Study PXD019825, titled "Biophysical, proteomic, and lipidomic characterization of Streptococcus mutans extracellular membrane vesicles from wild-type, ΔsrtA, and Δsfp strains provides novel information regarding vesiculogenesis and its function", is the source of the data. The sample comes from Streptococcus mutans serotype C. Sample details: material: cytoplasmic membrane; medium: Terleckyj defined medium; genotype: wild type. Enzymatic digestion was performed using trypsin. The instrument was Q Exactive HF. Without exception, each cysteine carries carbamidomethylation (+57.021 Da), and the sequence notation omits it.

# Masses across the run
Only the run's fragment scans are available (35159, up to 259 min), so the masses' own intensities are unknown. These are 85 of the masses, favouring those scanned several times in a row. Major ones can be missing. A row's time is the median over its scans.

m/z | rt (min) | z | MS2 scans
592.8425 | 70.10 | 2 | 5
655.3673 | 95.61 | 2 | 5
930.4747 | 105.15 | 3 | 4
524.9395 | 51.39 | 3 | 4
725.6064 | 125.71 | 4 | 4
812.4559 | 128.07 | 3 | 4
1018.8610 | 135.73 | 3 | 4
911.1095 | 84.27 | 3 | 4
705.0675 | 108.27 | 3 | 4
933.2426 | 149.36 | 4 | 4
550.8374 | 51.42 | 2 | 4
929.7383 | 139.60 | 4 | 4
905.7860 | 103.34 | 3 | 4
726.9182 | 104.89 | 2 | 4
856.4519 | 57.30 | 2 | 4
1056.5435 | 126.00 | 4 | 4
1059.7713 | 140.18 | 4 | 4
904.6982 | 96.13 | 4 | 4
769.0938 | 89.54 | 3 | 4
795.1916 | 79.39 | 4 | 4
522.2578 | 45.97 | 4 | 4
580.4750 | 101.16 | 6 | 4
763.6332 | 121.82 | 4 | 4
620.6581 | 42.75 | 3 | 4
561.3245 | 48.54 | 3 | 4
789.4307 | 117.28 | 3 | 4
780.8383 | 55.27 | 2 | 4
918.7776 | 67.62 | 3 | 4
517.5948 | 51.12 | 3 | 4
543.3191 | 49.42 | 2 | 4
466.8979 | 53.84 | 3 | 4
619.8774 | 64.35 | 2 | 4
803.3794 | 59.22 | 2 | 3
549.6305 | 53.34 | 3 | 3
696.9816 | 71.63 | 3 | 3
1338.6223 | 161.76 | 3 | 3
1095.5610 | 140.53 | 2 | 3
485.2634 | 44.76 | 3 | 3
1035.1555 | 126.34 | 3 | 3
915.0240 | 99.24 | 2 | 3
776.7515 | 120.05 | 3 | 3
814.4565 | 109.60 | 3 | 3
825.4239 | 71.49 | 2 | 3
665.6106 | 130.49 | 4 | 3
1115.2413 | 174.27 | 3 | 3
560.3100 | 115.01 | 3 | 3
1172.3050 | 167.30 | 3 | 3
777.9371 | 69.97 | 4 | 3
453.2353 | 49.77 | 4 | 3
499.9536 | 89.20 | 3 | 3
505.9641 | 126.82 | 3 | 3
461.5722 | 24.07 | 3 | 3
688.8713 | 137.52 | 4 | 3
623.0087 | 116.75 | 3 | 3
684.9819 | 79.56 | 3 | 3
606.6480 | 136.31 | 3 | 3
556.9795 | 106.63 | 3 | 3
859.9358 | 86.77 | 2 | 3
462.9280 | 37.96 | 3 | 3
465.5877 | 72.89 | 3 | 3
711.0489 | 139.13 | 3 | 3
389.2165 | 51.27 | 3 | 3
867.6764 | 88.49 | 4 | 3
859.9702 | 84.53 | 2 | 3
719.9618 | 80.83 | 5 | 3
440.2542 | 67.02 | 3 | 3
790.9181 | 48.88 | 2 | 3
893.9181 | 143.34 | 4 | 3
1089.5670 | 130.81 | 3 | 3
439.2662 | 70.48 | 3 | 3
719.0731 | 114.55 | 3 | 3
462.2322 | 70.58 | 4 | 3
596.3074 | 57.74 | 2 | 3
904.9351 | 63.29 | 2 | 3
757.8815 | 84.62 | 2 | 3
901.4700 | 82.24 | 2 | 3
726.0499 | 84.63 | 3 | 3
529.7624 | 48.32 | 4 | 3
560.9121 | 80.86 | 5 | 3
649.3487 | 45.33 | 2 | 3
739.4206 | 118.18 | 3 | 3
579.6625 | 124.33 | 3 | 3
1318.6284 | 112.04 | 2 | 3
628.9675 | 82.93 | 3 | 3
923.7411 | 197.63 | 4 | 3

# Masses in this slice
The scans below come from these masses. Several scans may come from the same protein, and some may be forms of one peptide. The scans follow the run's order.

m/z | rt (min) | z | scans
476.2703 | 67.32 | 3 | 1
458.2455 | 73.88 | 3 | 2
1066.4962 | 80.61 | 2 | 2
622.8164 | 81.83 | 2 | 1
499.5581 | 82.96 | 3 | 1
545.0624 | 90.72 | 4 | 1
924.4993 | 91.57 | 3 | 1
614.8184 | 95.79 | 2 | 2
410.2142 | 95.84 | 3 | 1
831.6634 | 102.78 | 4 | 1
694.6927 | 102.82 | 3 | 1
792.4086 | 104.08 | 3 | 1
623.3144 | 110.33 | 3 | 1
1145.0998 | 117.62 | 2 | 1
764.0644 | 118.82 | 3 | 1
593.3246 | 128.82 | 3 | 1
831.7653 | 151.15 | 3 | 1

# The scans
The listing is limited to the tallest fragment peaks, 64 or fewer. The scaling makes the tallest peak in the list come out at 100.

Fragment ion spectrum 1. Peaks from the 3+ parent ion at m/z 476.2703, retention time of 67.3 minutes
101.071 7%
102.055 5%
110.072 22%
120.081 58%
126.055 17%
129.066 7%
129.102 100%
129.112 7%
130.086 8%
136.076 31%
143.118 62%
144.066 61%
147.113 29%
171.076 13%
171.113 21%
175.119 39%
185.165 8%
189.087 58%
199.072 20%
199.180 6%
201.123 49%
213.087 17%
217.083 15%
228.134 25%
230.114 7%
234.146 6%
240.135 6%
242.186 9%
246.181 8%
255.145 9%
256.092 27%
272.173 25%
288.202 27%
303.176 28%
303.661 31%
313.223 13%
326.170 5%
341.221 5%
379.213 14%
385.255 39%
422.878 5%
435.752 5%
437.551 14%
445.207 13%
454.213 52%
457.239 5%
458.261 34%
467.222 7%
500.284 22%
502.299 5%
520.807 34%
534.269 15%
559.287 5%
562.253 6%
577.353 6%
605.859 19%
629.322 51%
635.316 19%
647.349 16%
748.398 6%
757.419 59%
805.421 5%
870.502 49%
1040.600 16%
Possible identities:
1) DTGIGILKEDIPR 0.99
From: histidine kinase (mbrD, Q8VUG9)
Marked peaks: 102.055 is imm. E, 129.112 is imm. R, 175.119 is y_1, 189.087 is a_2, 199.072 is b_2-H2O, 217.083 is b_2, 228.134 is internal-GIG, 255.145 is y_2-NH3, 256.092 is b_3-H2O, 272.173 is y_2, 326.170 is internal-DIP, 379.213 is y_6++, 385.255 is y_3, 435.752 is y_7++, 500.284 is y_4, 520.807 is y_9++, 577.353 is y_10++, 605.859 is y_11++, 629.322 is y_5, 757.419 is y_6, 870.502 is y_7, 1040.600 is y_9

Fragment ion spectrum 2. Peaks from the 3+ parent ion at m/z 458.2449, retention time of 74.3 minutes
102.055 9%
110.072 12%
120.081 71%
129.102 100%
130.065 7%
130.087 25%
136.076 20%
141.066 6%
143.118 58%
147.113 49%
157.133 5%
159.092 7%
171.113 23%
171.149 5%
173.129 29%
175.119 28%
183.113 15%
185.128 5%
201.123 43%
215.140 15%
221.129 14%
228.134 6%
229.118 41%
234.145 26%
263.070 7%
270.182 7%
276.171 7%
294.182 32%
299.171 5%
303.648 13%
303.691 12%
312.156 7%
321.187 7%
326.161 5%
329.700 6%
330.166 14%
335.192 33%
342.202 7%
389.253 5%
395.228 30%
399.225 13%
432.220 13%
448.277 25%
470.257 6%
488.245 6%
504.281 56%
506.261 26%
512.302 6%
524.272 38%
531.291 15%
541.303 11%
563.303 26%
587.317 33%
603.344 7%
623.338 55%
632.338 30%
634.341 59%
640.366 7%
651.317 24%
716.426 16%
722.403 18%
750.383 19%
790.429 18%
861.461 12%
Possible identities:
1) KFLDM[Oxidation]VVETFK 0.99
From: NAD-dependent succinate-semialdehyde dehydrogenase (IGS65_007430, A0AAX1K196)
Marked peaks: 102.055 is imm. E, 120.081 is imm. F, 129.102 is y_1-H2O, 130.087 is y_1-NH3, 147.113 is y_1, 276.171 is b_2, 294.182 is y_2, 312.156 is internal-VET-H2O, 326.161 is b_5++, 330.166 is internal-VET, 389.253 is b_3, 395.228 is y_3, 504.281 is b_4, 506.261 is y_4-H2O, 524.272 is y_4, 587.317 is b_5-CH4SO, 623.338 is y_5, 651.317 is b_5, 722.403 is y_6, 750.383 is b_6
Looks chimeric with: AVVELAGVADITSK (3+), giving 171.113 is b_2, 234.145 is y_2, 270.182 is b_3, 335.192 is y_3, 399.225 is b_4, 448.277 is y_4, 563.303 is y_5, 634.341 is y_6, 640.366 is b_7, 790.429 is y_8, 861.461 is y_9

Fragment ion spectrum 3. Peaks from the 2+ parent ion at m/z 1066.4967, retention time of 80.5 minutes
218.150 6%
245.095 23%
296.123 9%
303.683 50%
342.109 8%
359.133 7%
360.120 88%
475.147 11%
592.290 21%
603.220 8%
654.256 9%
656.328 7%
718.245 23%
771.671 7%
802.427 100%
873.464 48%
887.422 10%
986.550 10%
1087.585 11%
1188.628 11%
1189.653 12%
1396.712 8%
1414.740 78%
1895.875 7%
Possible identities:
1) WGDPM[Oxidation]DPETTLAPLSSAEAK 0.99
From: NAD-dependent succinate-semialdehyde dehydrogenase (IGS65_007430, A0AAX1K196)
Marked peaks: 218.150 is y_2, 245.095 is internal-PM[Oxidation], 359.133 is b_3, 360.120 is internal-DPM[Oxidation], 475.147 is internal-DPM[Oxidation]D, 592.290 is y_6, 603.220 is b_5, 718.245 is b_6, 802.427 is y_8, 873.464 is y_9, 887.422 is y_17++, 986.550 is y_10, 1087.585 is y_11, 1188.628 is y_12, 1396.712 is y_14-H2O, 1414.740 is y_14

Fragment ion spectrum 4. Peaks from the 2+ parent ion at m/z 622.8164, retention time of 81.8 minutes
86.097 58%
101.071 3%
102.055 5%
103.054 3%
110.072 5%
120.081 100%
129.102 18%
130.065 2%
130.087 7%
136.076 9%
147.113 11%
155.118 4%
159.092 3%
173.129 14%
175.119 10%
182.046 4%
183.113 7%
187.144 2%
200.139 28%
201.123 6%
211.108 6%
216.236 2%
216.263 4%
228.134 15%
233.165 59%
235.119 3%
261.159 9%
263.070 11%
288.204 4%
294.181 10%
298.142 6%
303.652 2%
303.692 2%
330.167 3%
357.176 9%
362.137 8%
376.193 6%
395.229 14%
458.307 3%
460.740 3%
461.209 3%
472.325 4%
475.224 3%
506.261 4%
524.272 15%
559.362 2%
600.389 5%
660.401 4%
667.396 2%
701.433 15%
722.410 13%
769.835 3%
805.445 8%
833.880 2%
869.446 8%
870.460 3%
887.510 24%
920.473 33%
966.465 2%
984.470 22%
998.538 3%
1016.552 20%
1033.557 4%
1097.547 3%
Relative to scan 2, the neutral mass is about 128.09 Da lighter. Shared peaks include scan 2's y_1, y_2, y_3, y_4 and y_6. Shifted by that mass: that scan's b_3 to 261.159 (b_2 here).
Possible identities:
1) FLDM[Oxidation]VVETFK 0.99
From: NAD-dependent succinate-semialdehyde dehydrogenase (IGS65_007430, A0AAX1K196)
Marked peaks: 86.097 is imm. L/I, 102.055 is imm. E, 120.081 is imm. F, 129.102 is y_1-H2O, 130.087 is y_1-NH3, 147.113 is y_1, 233.165 is a_2, 261.159 is b_2, 263.070 is internal-DM[Oxidation], 294.181 is y_2, 330.167 is internal-VET, 362.137 is internal-DM[Oxidation]V, 395.229 is y_3, 461.209 is internal-DM[Oxidation]VV, 475.224 is internal-LDM[Oxidation]V, 506.261 is y_4-H2O, 524.272 is y_4, 722.410 is y_6, 805.445 is y_7-CH4SO, 869.446 is y_7, 920.473 is y_8-CH4SO, 966.465 is y_8-H2O, 984.470 is y_8, 1033.557 is y_9-CH4SO, 1097.547 is y_9

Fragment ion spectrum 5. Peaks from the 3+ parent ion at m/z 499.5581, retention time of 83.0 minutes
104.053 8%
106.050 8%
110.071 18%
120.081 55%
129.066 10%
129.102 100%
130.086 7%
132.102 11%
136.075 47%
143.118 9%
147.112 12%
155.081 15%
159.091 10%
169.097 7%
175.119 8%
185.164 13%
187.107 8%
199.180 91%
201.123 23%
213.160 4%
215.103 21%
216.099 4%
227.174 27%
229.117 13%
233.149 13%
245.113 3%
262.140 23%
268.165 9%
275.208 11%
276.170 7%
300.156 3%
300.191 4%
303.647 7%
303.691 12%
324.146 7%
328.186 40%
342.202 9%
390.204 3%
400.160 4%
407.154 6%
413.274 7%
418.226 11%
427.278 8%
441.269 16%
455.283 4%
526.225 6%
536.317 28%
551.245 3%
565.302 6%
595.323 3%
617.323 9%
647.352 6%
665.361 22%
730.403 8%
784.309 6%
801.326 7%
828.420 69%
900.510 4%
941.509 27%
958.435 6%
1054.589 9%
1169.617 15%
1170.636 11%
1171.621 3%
Possible identities:
1) TNWHFDMFGVKD 0.99
From: GAF domain-containing protein (SMU_1582c, Q8DT15)
Marked peaks: 104.053 is imm. M, 110.071 is imm. H, 120.081 is imm. F, 159.091 is imm. W, 216.099 is b_2, 245.113 is y_2-NH3, 262.140 is y_2, 418.226 is y_4, 565.302 is y_5, 784.309 is b_6-NH3, 801.326 is b_6, 958.435 is y_8
Looks chimeric with: LIVDLIYEGGFKK (3+), giving 147.112 is y_1, 227.174 is b_2, 275.208 is y_2, 441.269 is b_4, 536.317 is y_5, 665.361 is y_6, 828.420 is y_7, 941.509 is y_8, 1054.589 is y_9, 1169.617 is y_10

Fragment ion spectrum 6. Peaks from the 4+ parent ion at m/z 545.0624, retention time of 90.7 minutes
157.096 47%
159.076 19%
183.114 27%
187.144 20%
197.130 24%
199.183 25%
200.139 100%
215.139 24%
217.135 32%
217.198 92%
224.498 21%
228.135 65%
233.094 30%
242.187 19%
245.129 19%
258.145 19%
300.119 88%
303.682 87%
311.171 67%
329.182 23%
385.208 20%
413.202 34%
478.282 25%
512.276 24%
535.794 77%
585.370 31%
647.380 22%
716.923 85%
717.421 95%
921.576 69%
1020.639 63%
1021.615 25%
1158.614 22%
Possible identities:
1) NLTMLTAPSDLVYKEILKK 0.90
From: histidine kinase (mbrD, Q8VUG9)
Marked peaks: 200.139 is a_2, 228.135 is b_2, 300.119 is internal-PSD, 311.171 is b_3-H2O, 329.182 is b_3, 413.202 is internal-PSDL, 478.282 is y_12+++, 716.923 is y_12++, 717.421 is y_12++ 13C, 921.576 is y_7, 1020.639 is y_8

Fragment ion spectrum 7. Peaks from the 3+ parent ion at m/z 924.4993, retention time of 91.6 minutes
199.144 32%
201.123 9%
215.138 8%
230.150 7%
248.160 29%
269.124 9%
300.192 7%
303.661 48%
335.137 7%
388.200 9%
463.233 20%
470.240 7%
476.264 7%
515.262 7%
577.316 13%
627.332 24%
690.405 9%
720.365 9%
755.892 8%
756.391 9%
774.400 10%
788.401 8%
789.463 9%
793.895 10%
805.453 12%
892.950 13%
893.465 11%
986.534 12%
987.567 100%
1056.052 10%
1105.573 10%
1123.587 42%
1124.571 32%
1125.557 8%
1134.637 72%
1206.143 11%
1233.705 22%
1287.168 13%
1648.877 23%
Possible identities:
1) VVYGNKPIDHPGNFVFPTVLTDITK 0.99
From: NAD-dependent succinate-semialdehyde dehydrogenase (IGS65_007430, A0AAX1K196)
Marked peaks: 199.144 is b_2, 201.123 is internal-TV, 215.138 is internal-LT, 230.150 is y_2-H2O, 248.160 is y_2, 269.124 is internal-PGN, 335.137 is internal-YGN, 476.264 is y_4, 515.262 is b_5-H2O, 577.316 is y_5, 627.332 is internal-PTVLTD, 690.405 is y_6, 789.463 is y_7, 892.950 is b_16++, 893.465 is y_16++, 986.534 is b_9, 987.567 is y_9, 1056.052 is y_19++, 1105.573 is b_10-H2O, 1123.587 is b_10, 1134.637 is y_10, 1206.143 is b_22++, 1233.705 is y_11, 1287.168 is y_23++, 1648.877 is y_15

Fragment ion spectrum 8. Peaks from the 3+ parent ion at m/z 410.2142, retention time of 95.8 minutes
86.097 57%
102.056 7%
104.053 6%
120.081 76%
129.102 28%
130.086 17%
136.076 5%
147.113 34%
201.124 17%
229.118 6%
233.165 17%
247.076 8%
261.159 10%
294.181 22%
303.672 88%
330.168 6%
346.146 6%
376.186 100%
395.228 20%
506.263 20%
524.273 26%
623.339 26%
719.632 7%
Relative to scan 4, this peptide measures about 16.00 Da lighter. Shared peaks include scan 4's b_2, y_1, y_2, y_3 and y_4.
Possible identities:
1) FLDMVVETFK 0.99
From: NAD-dependent succinate-semialdehyde dehydrogenase (IGS65_007430, A0AAX1K196)
Marked peaks: 86.097 is imm. L/I, 102.056 is imm. E, 104.053 is imm. M, 120.081 is imm. F, 129.102 is y_1-H2O, 130.086 is y_1-NH3, 147.113 is y_1, 201.124 is internal-LD-CO, 229.118 is internal-LD, 233.165 is a_2, 247.076 is internal-DM, 261.159 is b_2, 294.181 is y_2, 330.168 is internal-VET, 346.146 is internal-DMV, 376.186 is b_3, 395.228 is y_3, 506.263 is y_4-H2O, 524.273 is y_4, 623.339 is y_5

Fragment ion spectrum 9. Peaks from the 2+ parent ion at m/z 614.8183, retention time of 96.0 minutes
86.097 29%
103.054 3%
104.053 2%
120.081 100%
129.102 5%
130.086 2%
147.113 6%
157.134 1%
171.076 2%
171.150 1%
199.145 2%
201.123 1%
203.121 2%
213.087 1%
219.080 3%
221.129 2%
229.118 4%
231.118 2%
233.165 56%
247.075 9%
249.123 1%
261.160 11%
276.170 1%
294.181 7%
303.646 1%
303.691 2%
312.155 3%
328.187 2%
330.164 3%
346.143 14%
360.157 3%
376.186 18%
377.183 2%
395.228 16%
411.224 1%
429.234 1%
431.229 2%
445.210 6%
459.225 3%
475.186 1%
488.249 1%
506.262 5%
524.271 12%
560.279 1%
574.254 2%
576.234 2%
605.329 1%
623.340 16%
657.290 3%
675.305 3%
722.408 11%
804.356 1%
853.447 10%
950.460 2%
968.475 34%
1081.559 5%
The same neutral mass as scan 8, at another charge and at about the same time. The peaks in common include scan 8's b_2, b_3, y_1, y_2, y_3, y_4 and y_5.
Possible identities:
1) FLDMVVETFK 0.99
From: NAD-dependent succinate-semialdehyde dehydrogenase (IGS65_007430, A0AAX1K196)
Marked peaks: 86.097 is imm. L/I, 104.053 is imm. M, 120.081 is imm. F, 129.102 is y_1-H2O, 130.086 is y_1-NH3, 147.113 is y_1, 171.150 is internal-VV-CO, 199.145 is internal-VV, 201.123 is internal-LD-CO, 203.121 is internal-MV-CO, 219.080 is internal-DM-CO, 221.129 is internal-TF-CO, 229.118 is internal-LD, 231.118 is internal-MV, 233.165 is a_2, 247.075 is internal-DM, 249.123 is internal-TF, 261.160 is b_2, 276.170 is y_2-H2O, 294.181 is y_2, 312.155 is internal-VET-H2O, 328.187 is internal-VVE, 330.164 is internal-VET, 346.143 is internal-DMV, 360.157 is internal-LDM, 376.186 is b_3, 395.228 is y_3, 429.234 is internal-VVET, 445.210 is internal-DMVV, 459.225 is internal-LDMV, 506.262 is y_4-H2O, 524.271 is y_4, 605.329 is y_5-H2O, 623.340 is y_5, 722.408 is y_6, 853.447 is y_7, 950.460 is y_8-H2O, 968.475 is y_8, 1081.559 is y_9

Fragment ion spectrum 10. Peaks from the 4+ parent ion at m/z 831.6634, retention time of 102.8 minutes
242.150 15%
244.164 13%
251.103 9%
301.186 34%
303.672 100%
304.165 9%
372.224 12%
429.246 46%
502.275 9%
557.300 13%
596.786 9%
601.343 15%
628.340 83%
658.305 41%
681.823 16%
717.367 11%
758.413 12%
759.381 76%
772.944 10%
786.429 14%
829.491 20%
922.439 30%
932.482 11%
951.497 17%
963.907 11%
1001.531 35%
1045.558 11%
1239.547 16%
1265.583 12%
Possible identities:
1) STGVFVHSFLDKNNILQIADDSYMAQGAGPK 0.90
From: N-acetylmuramoyl-L-alanine amidase (IGS65_004525, A0AAX1K4Z7)
Marked peaks: 242.150 is internal-LQ, 244.164 is y_2, 251.103 is internal-SY, 301.186 is y_3, 304.165 is internal-GVF, 372.224 is y_4, 429.246 is y_5, 557.300 is y_6, 628.340 is y_7, 759.381 is y_8, 922.439 is y_9, 1239.547 is y_12

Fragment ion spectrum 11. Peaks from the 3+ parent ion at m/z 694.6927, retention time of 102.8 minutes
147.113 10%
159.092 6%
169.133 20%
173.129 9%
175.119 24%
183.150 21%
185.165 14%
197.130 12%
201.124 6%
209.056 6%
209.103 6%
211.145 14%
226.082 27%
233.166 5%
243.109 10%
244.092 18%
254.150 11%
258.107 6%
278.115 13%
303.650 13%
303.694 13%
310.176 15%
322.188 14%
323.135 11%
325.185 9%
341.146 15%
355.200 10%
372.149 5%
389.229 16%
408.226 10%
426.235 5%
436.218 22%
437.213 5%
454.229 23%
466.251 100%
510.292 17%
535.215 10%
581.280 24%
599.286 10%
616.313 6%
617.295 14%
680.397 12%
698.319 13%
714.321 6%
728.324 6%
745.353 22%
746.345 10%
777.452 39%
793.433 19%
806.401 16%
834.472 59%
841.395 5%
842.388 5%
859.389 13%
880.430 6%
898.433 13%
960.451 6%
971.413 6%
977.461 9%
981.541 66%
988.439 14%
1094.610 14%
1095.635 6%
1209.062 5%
Possible identities:
1) ENPIYNQEIFGPVASIYK 0.99
From: NAD-dependent succinate-semialdehyde dehydrogenase (IGS65_007430, A0AAX1K196)
Marked peaks: 147.113 is y_1, 169.133 is internal-PV-CO, 173.129 is internal-SI-CO, 183.150 is internal-PI-CO, 197.130 is internal-PV, 201.124 is internal-SI, 211.145 is internal-PI, 226.082 is b_2-H2O, 243.109 is internal-NQ, 244.092 is b_2, 254.150 is internal-GPV, 258.107 is internal-QE, 278.115 is internal-YN, 310.176 is y_2, 323.135 is b_3-H2O, 325.185 is internal-NPI, 341.146 is b_3, 355.200 is internal-PVAS, 372.149 is internal-NQE, 389.229 is y_7++, 426.235 is a_4, 436.218 is b_4-H2O, 454.229 is b_4, 510.292 is y_4, 535.215 is internal-YNQE, 599.286 is b_5-H2O, 616.313 is internal-PIYNQ, 617.295 is b_5, 680.397 is y_6, 745.353 is internal-PIYNQE, 777.452 is y_7, 806.401 is y_14-NH3++, 834.472 is y_8, 859.389 is b_7, 971.413 is b_8-NH3, 981.541 is y_9, 988.439 is b_8
Looks chimeric with: ALHDNFSIKEGLMTTIHAYTGDQMVLDGPHR (5+), giving 175.119 is y_1, 322.188 is b_3, 437.213 is b_4, 466.251 is y_4, 581.280 is y_5, 793.433 is y_7

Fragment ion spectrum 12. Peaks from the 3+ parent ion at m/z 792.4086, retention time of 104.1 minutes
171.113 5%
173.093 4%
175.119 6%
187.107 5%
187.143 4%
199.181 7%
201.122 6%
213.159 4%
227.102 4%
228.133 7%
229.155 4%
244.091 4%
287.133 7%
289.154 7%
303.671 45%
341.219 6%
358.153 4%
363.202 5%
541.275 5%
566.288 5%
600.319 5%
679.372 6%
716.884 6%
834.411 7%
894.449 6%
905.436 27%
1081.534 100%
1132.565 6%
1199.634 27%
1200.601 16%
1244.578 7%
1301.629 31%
Possible identities:
1) TANVVMSVGFGLPAFAVDTHVSR 0.40
From: Endonuclease III (nth, A0AAX1K389), if the peptide is right
Marked peaks: 173.093 is b_2, 175.119 is y_1, 287.133 is b_3, 600.319 is y_11++, 1199.634 is y_11

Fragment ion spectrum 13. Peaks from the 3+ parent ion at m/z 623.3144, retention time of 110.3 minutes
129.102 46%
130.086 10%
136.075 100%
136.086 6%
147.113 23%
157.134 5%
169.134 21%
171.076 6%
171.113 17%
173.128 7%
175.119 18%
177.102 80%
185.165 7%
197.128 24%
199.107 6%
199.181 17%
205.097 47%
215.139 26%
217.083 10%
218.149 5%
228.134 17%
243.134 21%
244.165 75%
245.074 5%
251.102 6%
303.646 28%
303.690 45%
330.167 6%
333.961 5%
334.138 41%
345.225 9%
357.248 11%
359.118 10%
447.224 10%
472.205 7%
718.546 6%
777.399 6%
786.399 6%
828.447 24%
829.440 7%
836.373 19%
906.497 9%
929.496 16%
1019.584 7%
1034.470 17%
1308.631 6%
Possible identities:
1) GFELITDYTDENLLPK 0.99
From: dUTP diphosphatase (dutA, Q93D84)
Marked peaks: 129.102 is y_1-H2O, 130.086 is y_1-NH3, 136.075 is imm. Y, 147.113 is y_1, 177.102 is a_2, 197.128 is internal-IT-H2O, 205.097 is b_2, 215.139 is internal-IT, 217.083 is internal-TD, 228.134 is internal-NL, 243.134 is internal-EL, 244.165 is y_2, 245.074 is internal-DE, 330.167 is internal-ITD, 334.138 is b_3, 357.248 is y_3, 359.118 is internal-DEN, 447.224 is b_4, 472.205 is internal-DENL, 828.447 is y_7, 929.496 is y_8, 1308.631 is y_11

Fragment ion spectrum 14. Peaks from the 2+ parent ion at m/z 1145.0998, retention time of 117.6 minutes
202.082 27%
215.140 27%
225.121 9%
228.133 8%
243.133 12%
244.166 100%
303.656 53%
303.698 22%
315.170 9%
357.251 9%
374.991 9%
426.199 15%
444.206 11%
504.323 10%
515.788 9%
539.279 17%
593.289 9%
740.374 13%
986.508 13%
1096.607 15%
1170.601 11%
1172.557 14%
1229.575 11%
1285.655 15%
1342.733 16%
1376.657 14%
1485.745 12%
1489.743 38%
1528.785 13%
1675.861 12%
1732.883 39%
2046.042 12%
Possible identities:
1) ELSNLGFDAFVNEHLVFIPK 0.90
From: NAD-dependent succinate-semialdehyde dehydrogenase (IGS65_007430, A0AAX1K196)
Marked peaks: 202.082 is internal-SN, 215.140 is a_2, 225.121 is b_2-H2O, 228.133 is internal-NL, 243.133 is b_2, 244.166 is y_2, 357.251 is y_3, 426.199 is b_4-H2O, 444.206 is b_4, 504.323 is y_4, 539.279 is b_5-H2O, 1096.607 is y_9, 1342.733 is y_11, 1675.861 is y_14, 1732.883 is y_15, 2046.042 is b_18

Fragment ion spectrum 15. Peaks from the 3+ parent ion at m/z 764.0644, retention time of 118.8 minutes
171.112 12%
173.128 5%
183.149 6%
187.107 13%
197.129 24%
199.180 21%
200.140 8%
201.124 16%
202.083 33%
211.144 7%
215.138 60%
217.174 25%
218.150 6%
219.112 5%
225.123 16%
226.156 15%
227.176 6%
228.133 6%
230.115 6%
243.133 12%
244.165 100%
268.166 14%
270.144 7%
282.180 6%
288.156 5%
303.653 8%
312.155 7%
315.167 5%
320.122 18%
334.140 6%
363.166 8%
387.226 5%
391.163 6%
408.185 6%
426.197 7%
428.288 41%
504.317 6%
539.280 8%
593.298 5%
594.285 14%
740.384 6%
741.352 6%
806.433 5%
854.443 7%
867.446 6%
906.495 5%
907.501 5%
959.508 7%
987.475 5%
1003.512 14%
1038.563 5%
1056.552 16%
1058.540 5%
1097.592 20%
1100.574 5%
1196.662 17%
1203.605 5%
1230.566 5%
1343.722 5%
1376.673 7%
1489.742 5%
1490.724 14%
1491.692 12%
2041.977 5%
Against scan 14, the neutral mass is about 0.99 Da heavier. Shared peaks include that scan's b_2, y_2 and y_4. Shifted by that mass: scan 14's y_9 to 1097.592, y_11 to 1343.722.
Possible identities:
1) ELSNLGFDAFVN[Deamidated]EHLVFIPK 0.85
From: NAD-dependent succinate-semialdehyde dehydrogenase (IGS65_007430, A0AAX1K196)
Marked peaks: 215.138 is a_2, 225.123 is b_2-H2O, 226.156 is y_2-H2O, 243.133 is b_2, 244.165 is y_2, 312.155 is b_3-H2O, 315.167 is internal-LSN, 320.122 is internal-GFD, 334.140 is internal-FDA, 391.163 is internal-GFDA, 426.197 is b_4-H2O, 504.317 is y_4, 539.280 is b_5-H2O, 867.446 is y_15++, 1097.592 is y_9, 1196.662 is y_10, 1343.722 is y_11

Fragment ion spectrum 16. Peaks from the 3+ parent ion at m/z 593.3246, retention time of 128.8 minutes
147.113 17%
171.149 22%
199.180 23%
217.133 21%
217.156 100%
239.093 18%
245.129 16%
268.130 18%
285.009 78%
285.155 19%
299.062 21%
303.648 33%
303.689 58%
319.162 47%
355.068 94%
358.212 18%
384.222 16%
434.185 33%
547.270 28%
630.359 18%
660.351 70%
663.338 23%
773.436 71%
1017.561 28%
Possible identities:
1) VVQGVFMPFLLIDGDK 0.99
From: dUTP diphosphatase (dutA, Q93D84)
Marked peaks: 147.113 is y_1, 171.149 is a_2, 285.155 is internal-VQG, 319.162 is y_3, 358.212 is internal-PFL, 384.222 is b_4, 434.185 is y_4, 547.270 is y_5, 630.359 is b_6, 660.351 is y_6, 773.436 is y_7, 1017.561 is y_9

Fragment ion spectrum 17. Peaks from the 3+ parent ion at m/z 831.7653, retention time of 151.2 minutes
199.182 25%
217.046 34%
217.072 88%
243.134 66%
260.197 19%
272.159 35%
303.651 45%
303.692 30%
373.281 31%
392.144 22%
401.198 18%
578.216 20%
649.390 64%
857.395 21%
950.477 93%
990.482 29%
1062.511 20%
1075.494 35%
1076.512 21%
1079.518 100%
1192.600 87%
Possible identities:
1) SALELGGNDAFLILEDADFELLK 0.90
From: NAD-dependent succinate-semialdehyde dehydrogenase (IGS65_007430, A0AAX1K196)
Marked peaks: 243.134 is internal-LE, 260.197 is y_2, 272.159 is b_3, 373.281 is y_3, 392.144 is internal-DFE, 401.198 is b_4, 649.390 is y_5, 857.395 is b_9, 950.477 is y_8, 990.482 is y_18++, 1062.511 is y_9-NH3, 1075.494 is b_11, 1079.518 is y_9, 1192.600 is y_10

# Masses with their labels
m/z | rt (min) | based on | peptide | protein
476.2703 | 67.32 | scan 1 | DTGIGILKEDIPR | mbrD
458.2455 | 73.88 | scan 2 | KFLDM[Oxidation]VVETFK | NAD-dependent succinate-semialdehyde dehydrogenase (A0AAX1K196)
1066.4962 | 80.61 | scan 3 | WGDPM[Oxidation]DPETTLAPLSSAEAK | NAD-dependent succinate-semialdehyde dehydrogenase (A0AAX1K196)
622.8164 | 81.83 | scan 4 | FLDM[Oxidation]VVETFK | NAD-dependent succinate-semialdehyde dehydrogenase (A0AAX1K196)
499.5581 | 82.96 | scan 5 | TNWHFDMFGVKD | GAF domain-containing protein (Q8DT15)
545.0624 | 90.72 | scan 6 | NLTMLTAPSDLVYKEILKK | mbrD
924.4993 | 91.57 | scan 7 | VVYGNKPIDHPGNFVFPTVLTDITK | NAD-dependent succinate-semialdehyde dehydrogenase (A0AAX1K196)
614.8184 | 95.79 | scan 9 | FLDMVVETFK | NAD-dependent succinate-semialdehyde dehydrogenase (A0AAX1K196)
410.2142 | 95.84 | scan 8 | FLDMVVETFK | NAD-dependent succinate-semialdehyde dehydrogenase (A0AAX1K196)
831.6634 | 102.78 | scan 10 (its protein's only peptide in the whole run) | STGVFVHSFLDKNNILQIADDSYMAQGAGPK | N-acetylmuramoyl-L-alanine amidase (A0AAX1K4Z7) (rests on one peptide)
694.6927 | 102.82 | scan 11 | ENPIYNQEIFGPVASIYK | NAD-dependent succinate-semialdehyde dehydrogenase (A0AAX1K196)
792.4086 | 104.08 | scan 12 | TANVVMSVGFGLPAFAVDTHVSR (only a guess) | nth, if the peptide is right
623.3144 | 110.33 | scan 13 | GFELITDYTDENLLPK | dutA
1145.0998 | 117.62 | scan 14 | ELSNLGFDAFVNEHLVFIPK | NAD-dependent succinate-semialdehyde dehydrogenase (A0AAX1K196)
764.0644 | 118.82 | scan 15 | ELSNLGFDAFVN[Deamidated]EHLVFIPK | NAD-dependent succinate-semialdehyde dehydrogenase (A0AAX1K196)
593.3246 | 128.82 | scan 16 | VVQGVFMPFLLIDGDK | dutA
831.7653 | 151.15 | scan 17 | SALELGGNDAFLILEDADFELLK | NAD-dependent succinate-semialdehyde dehydrogenase (A0AAX1K196)

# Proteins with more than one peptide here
- Scans 1 and 6: 2 peptides of histidine kinase (mbrD, Q8VUG9). These scans cover residues 77-95 and 251-263 of its 317 residues.
- Scans 2, 3, 4, 7, 8, 9, 11, 14, 15 and 17: 7 peptides of NAD-dependent succinate-semialdehyde dehydrogenase (IGS65_007430, A0AAX1K196). These scans cover residues 226-248, 279-289, 293-312, 329-371 and 438-457 of its 458 residues.
- Scans 13 and 16: 2 peptides of dUTP diphosphatase (dutA, Q93D84). These scans cover residues 5-20 and 118-133 of its 147 residues.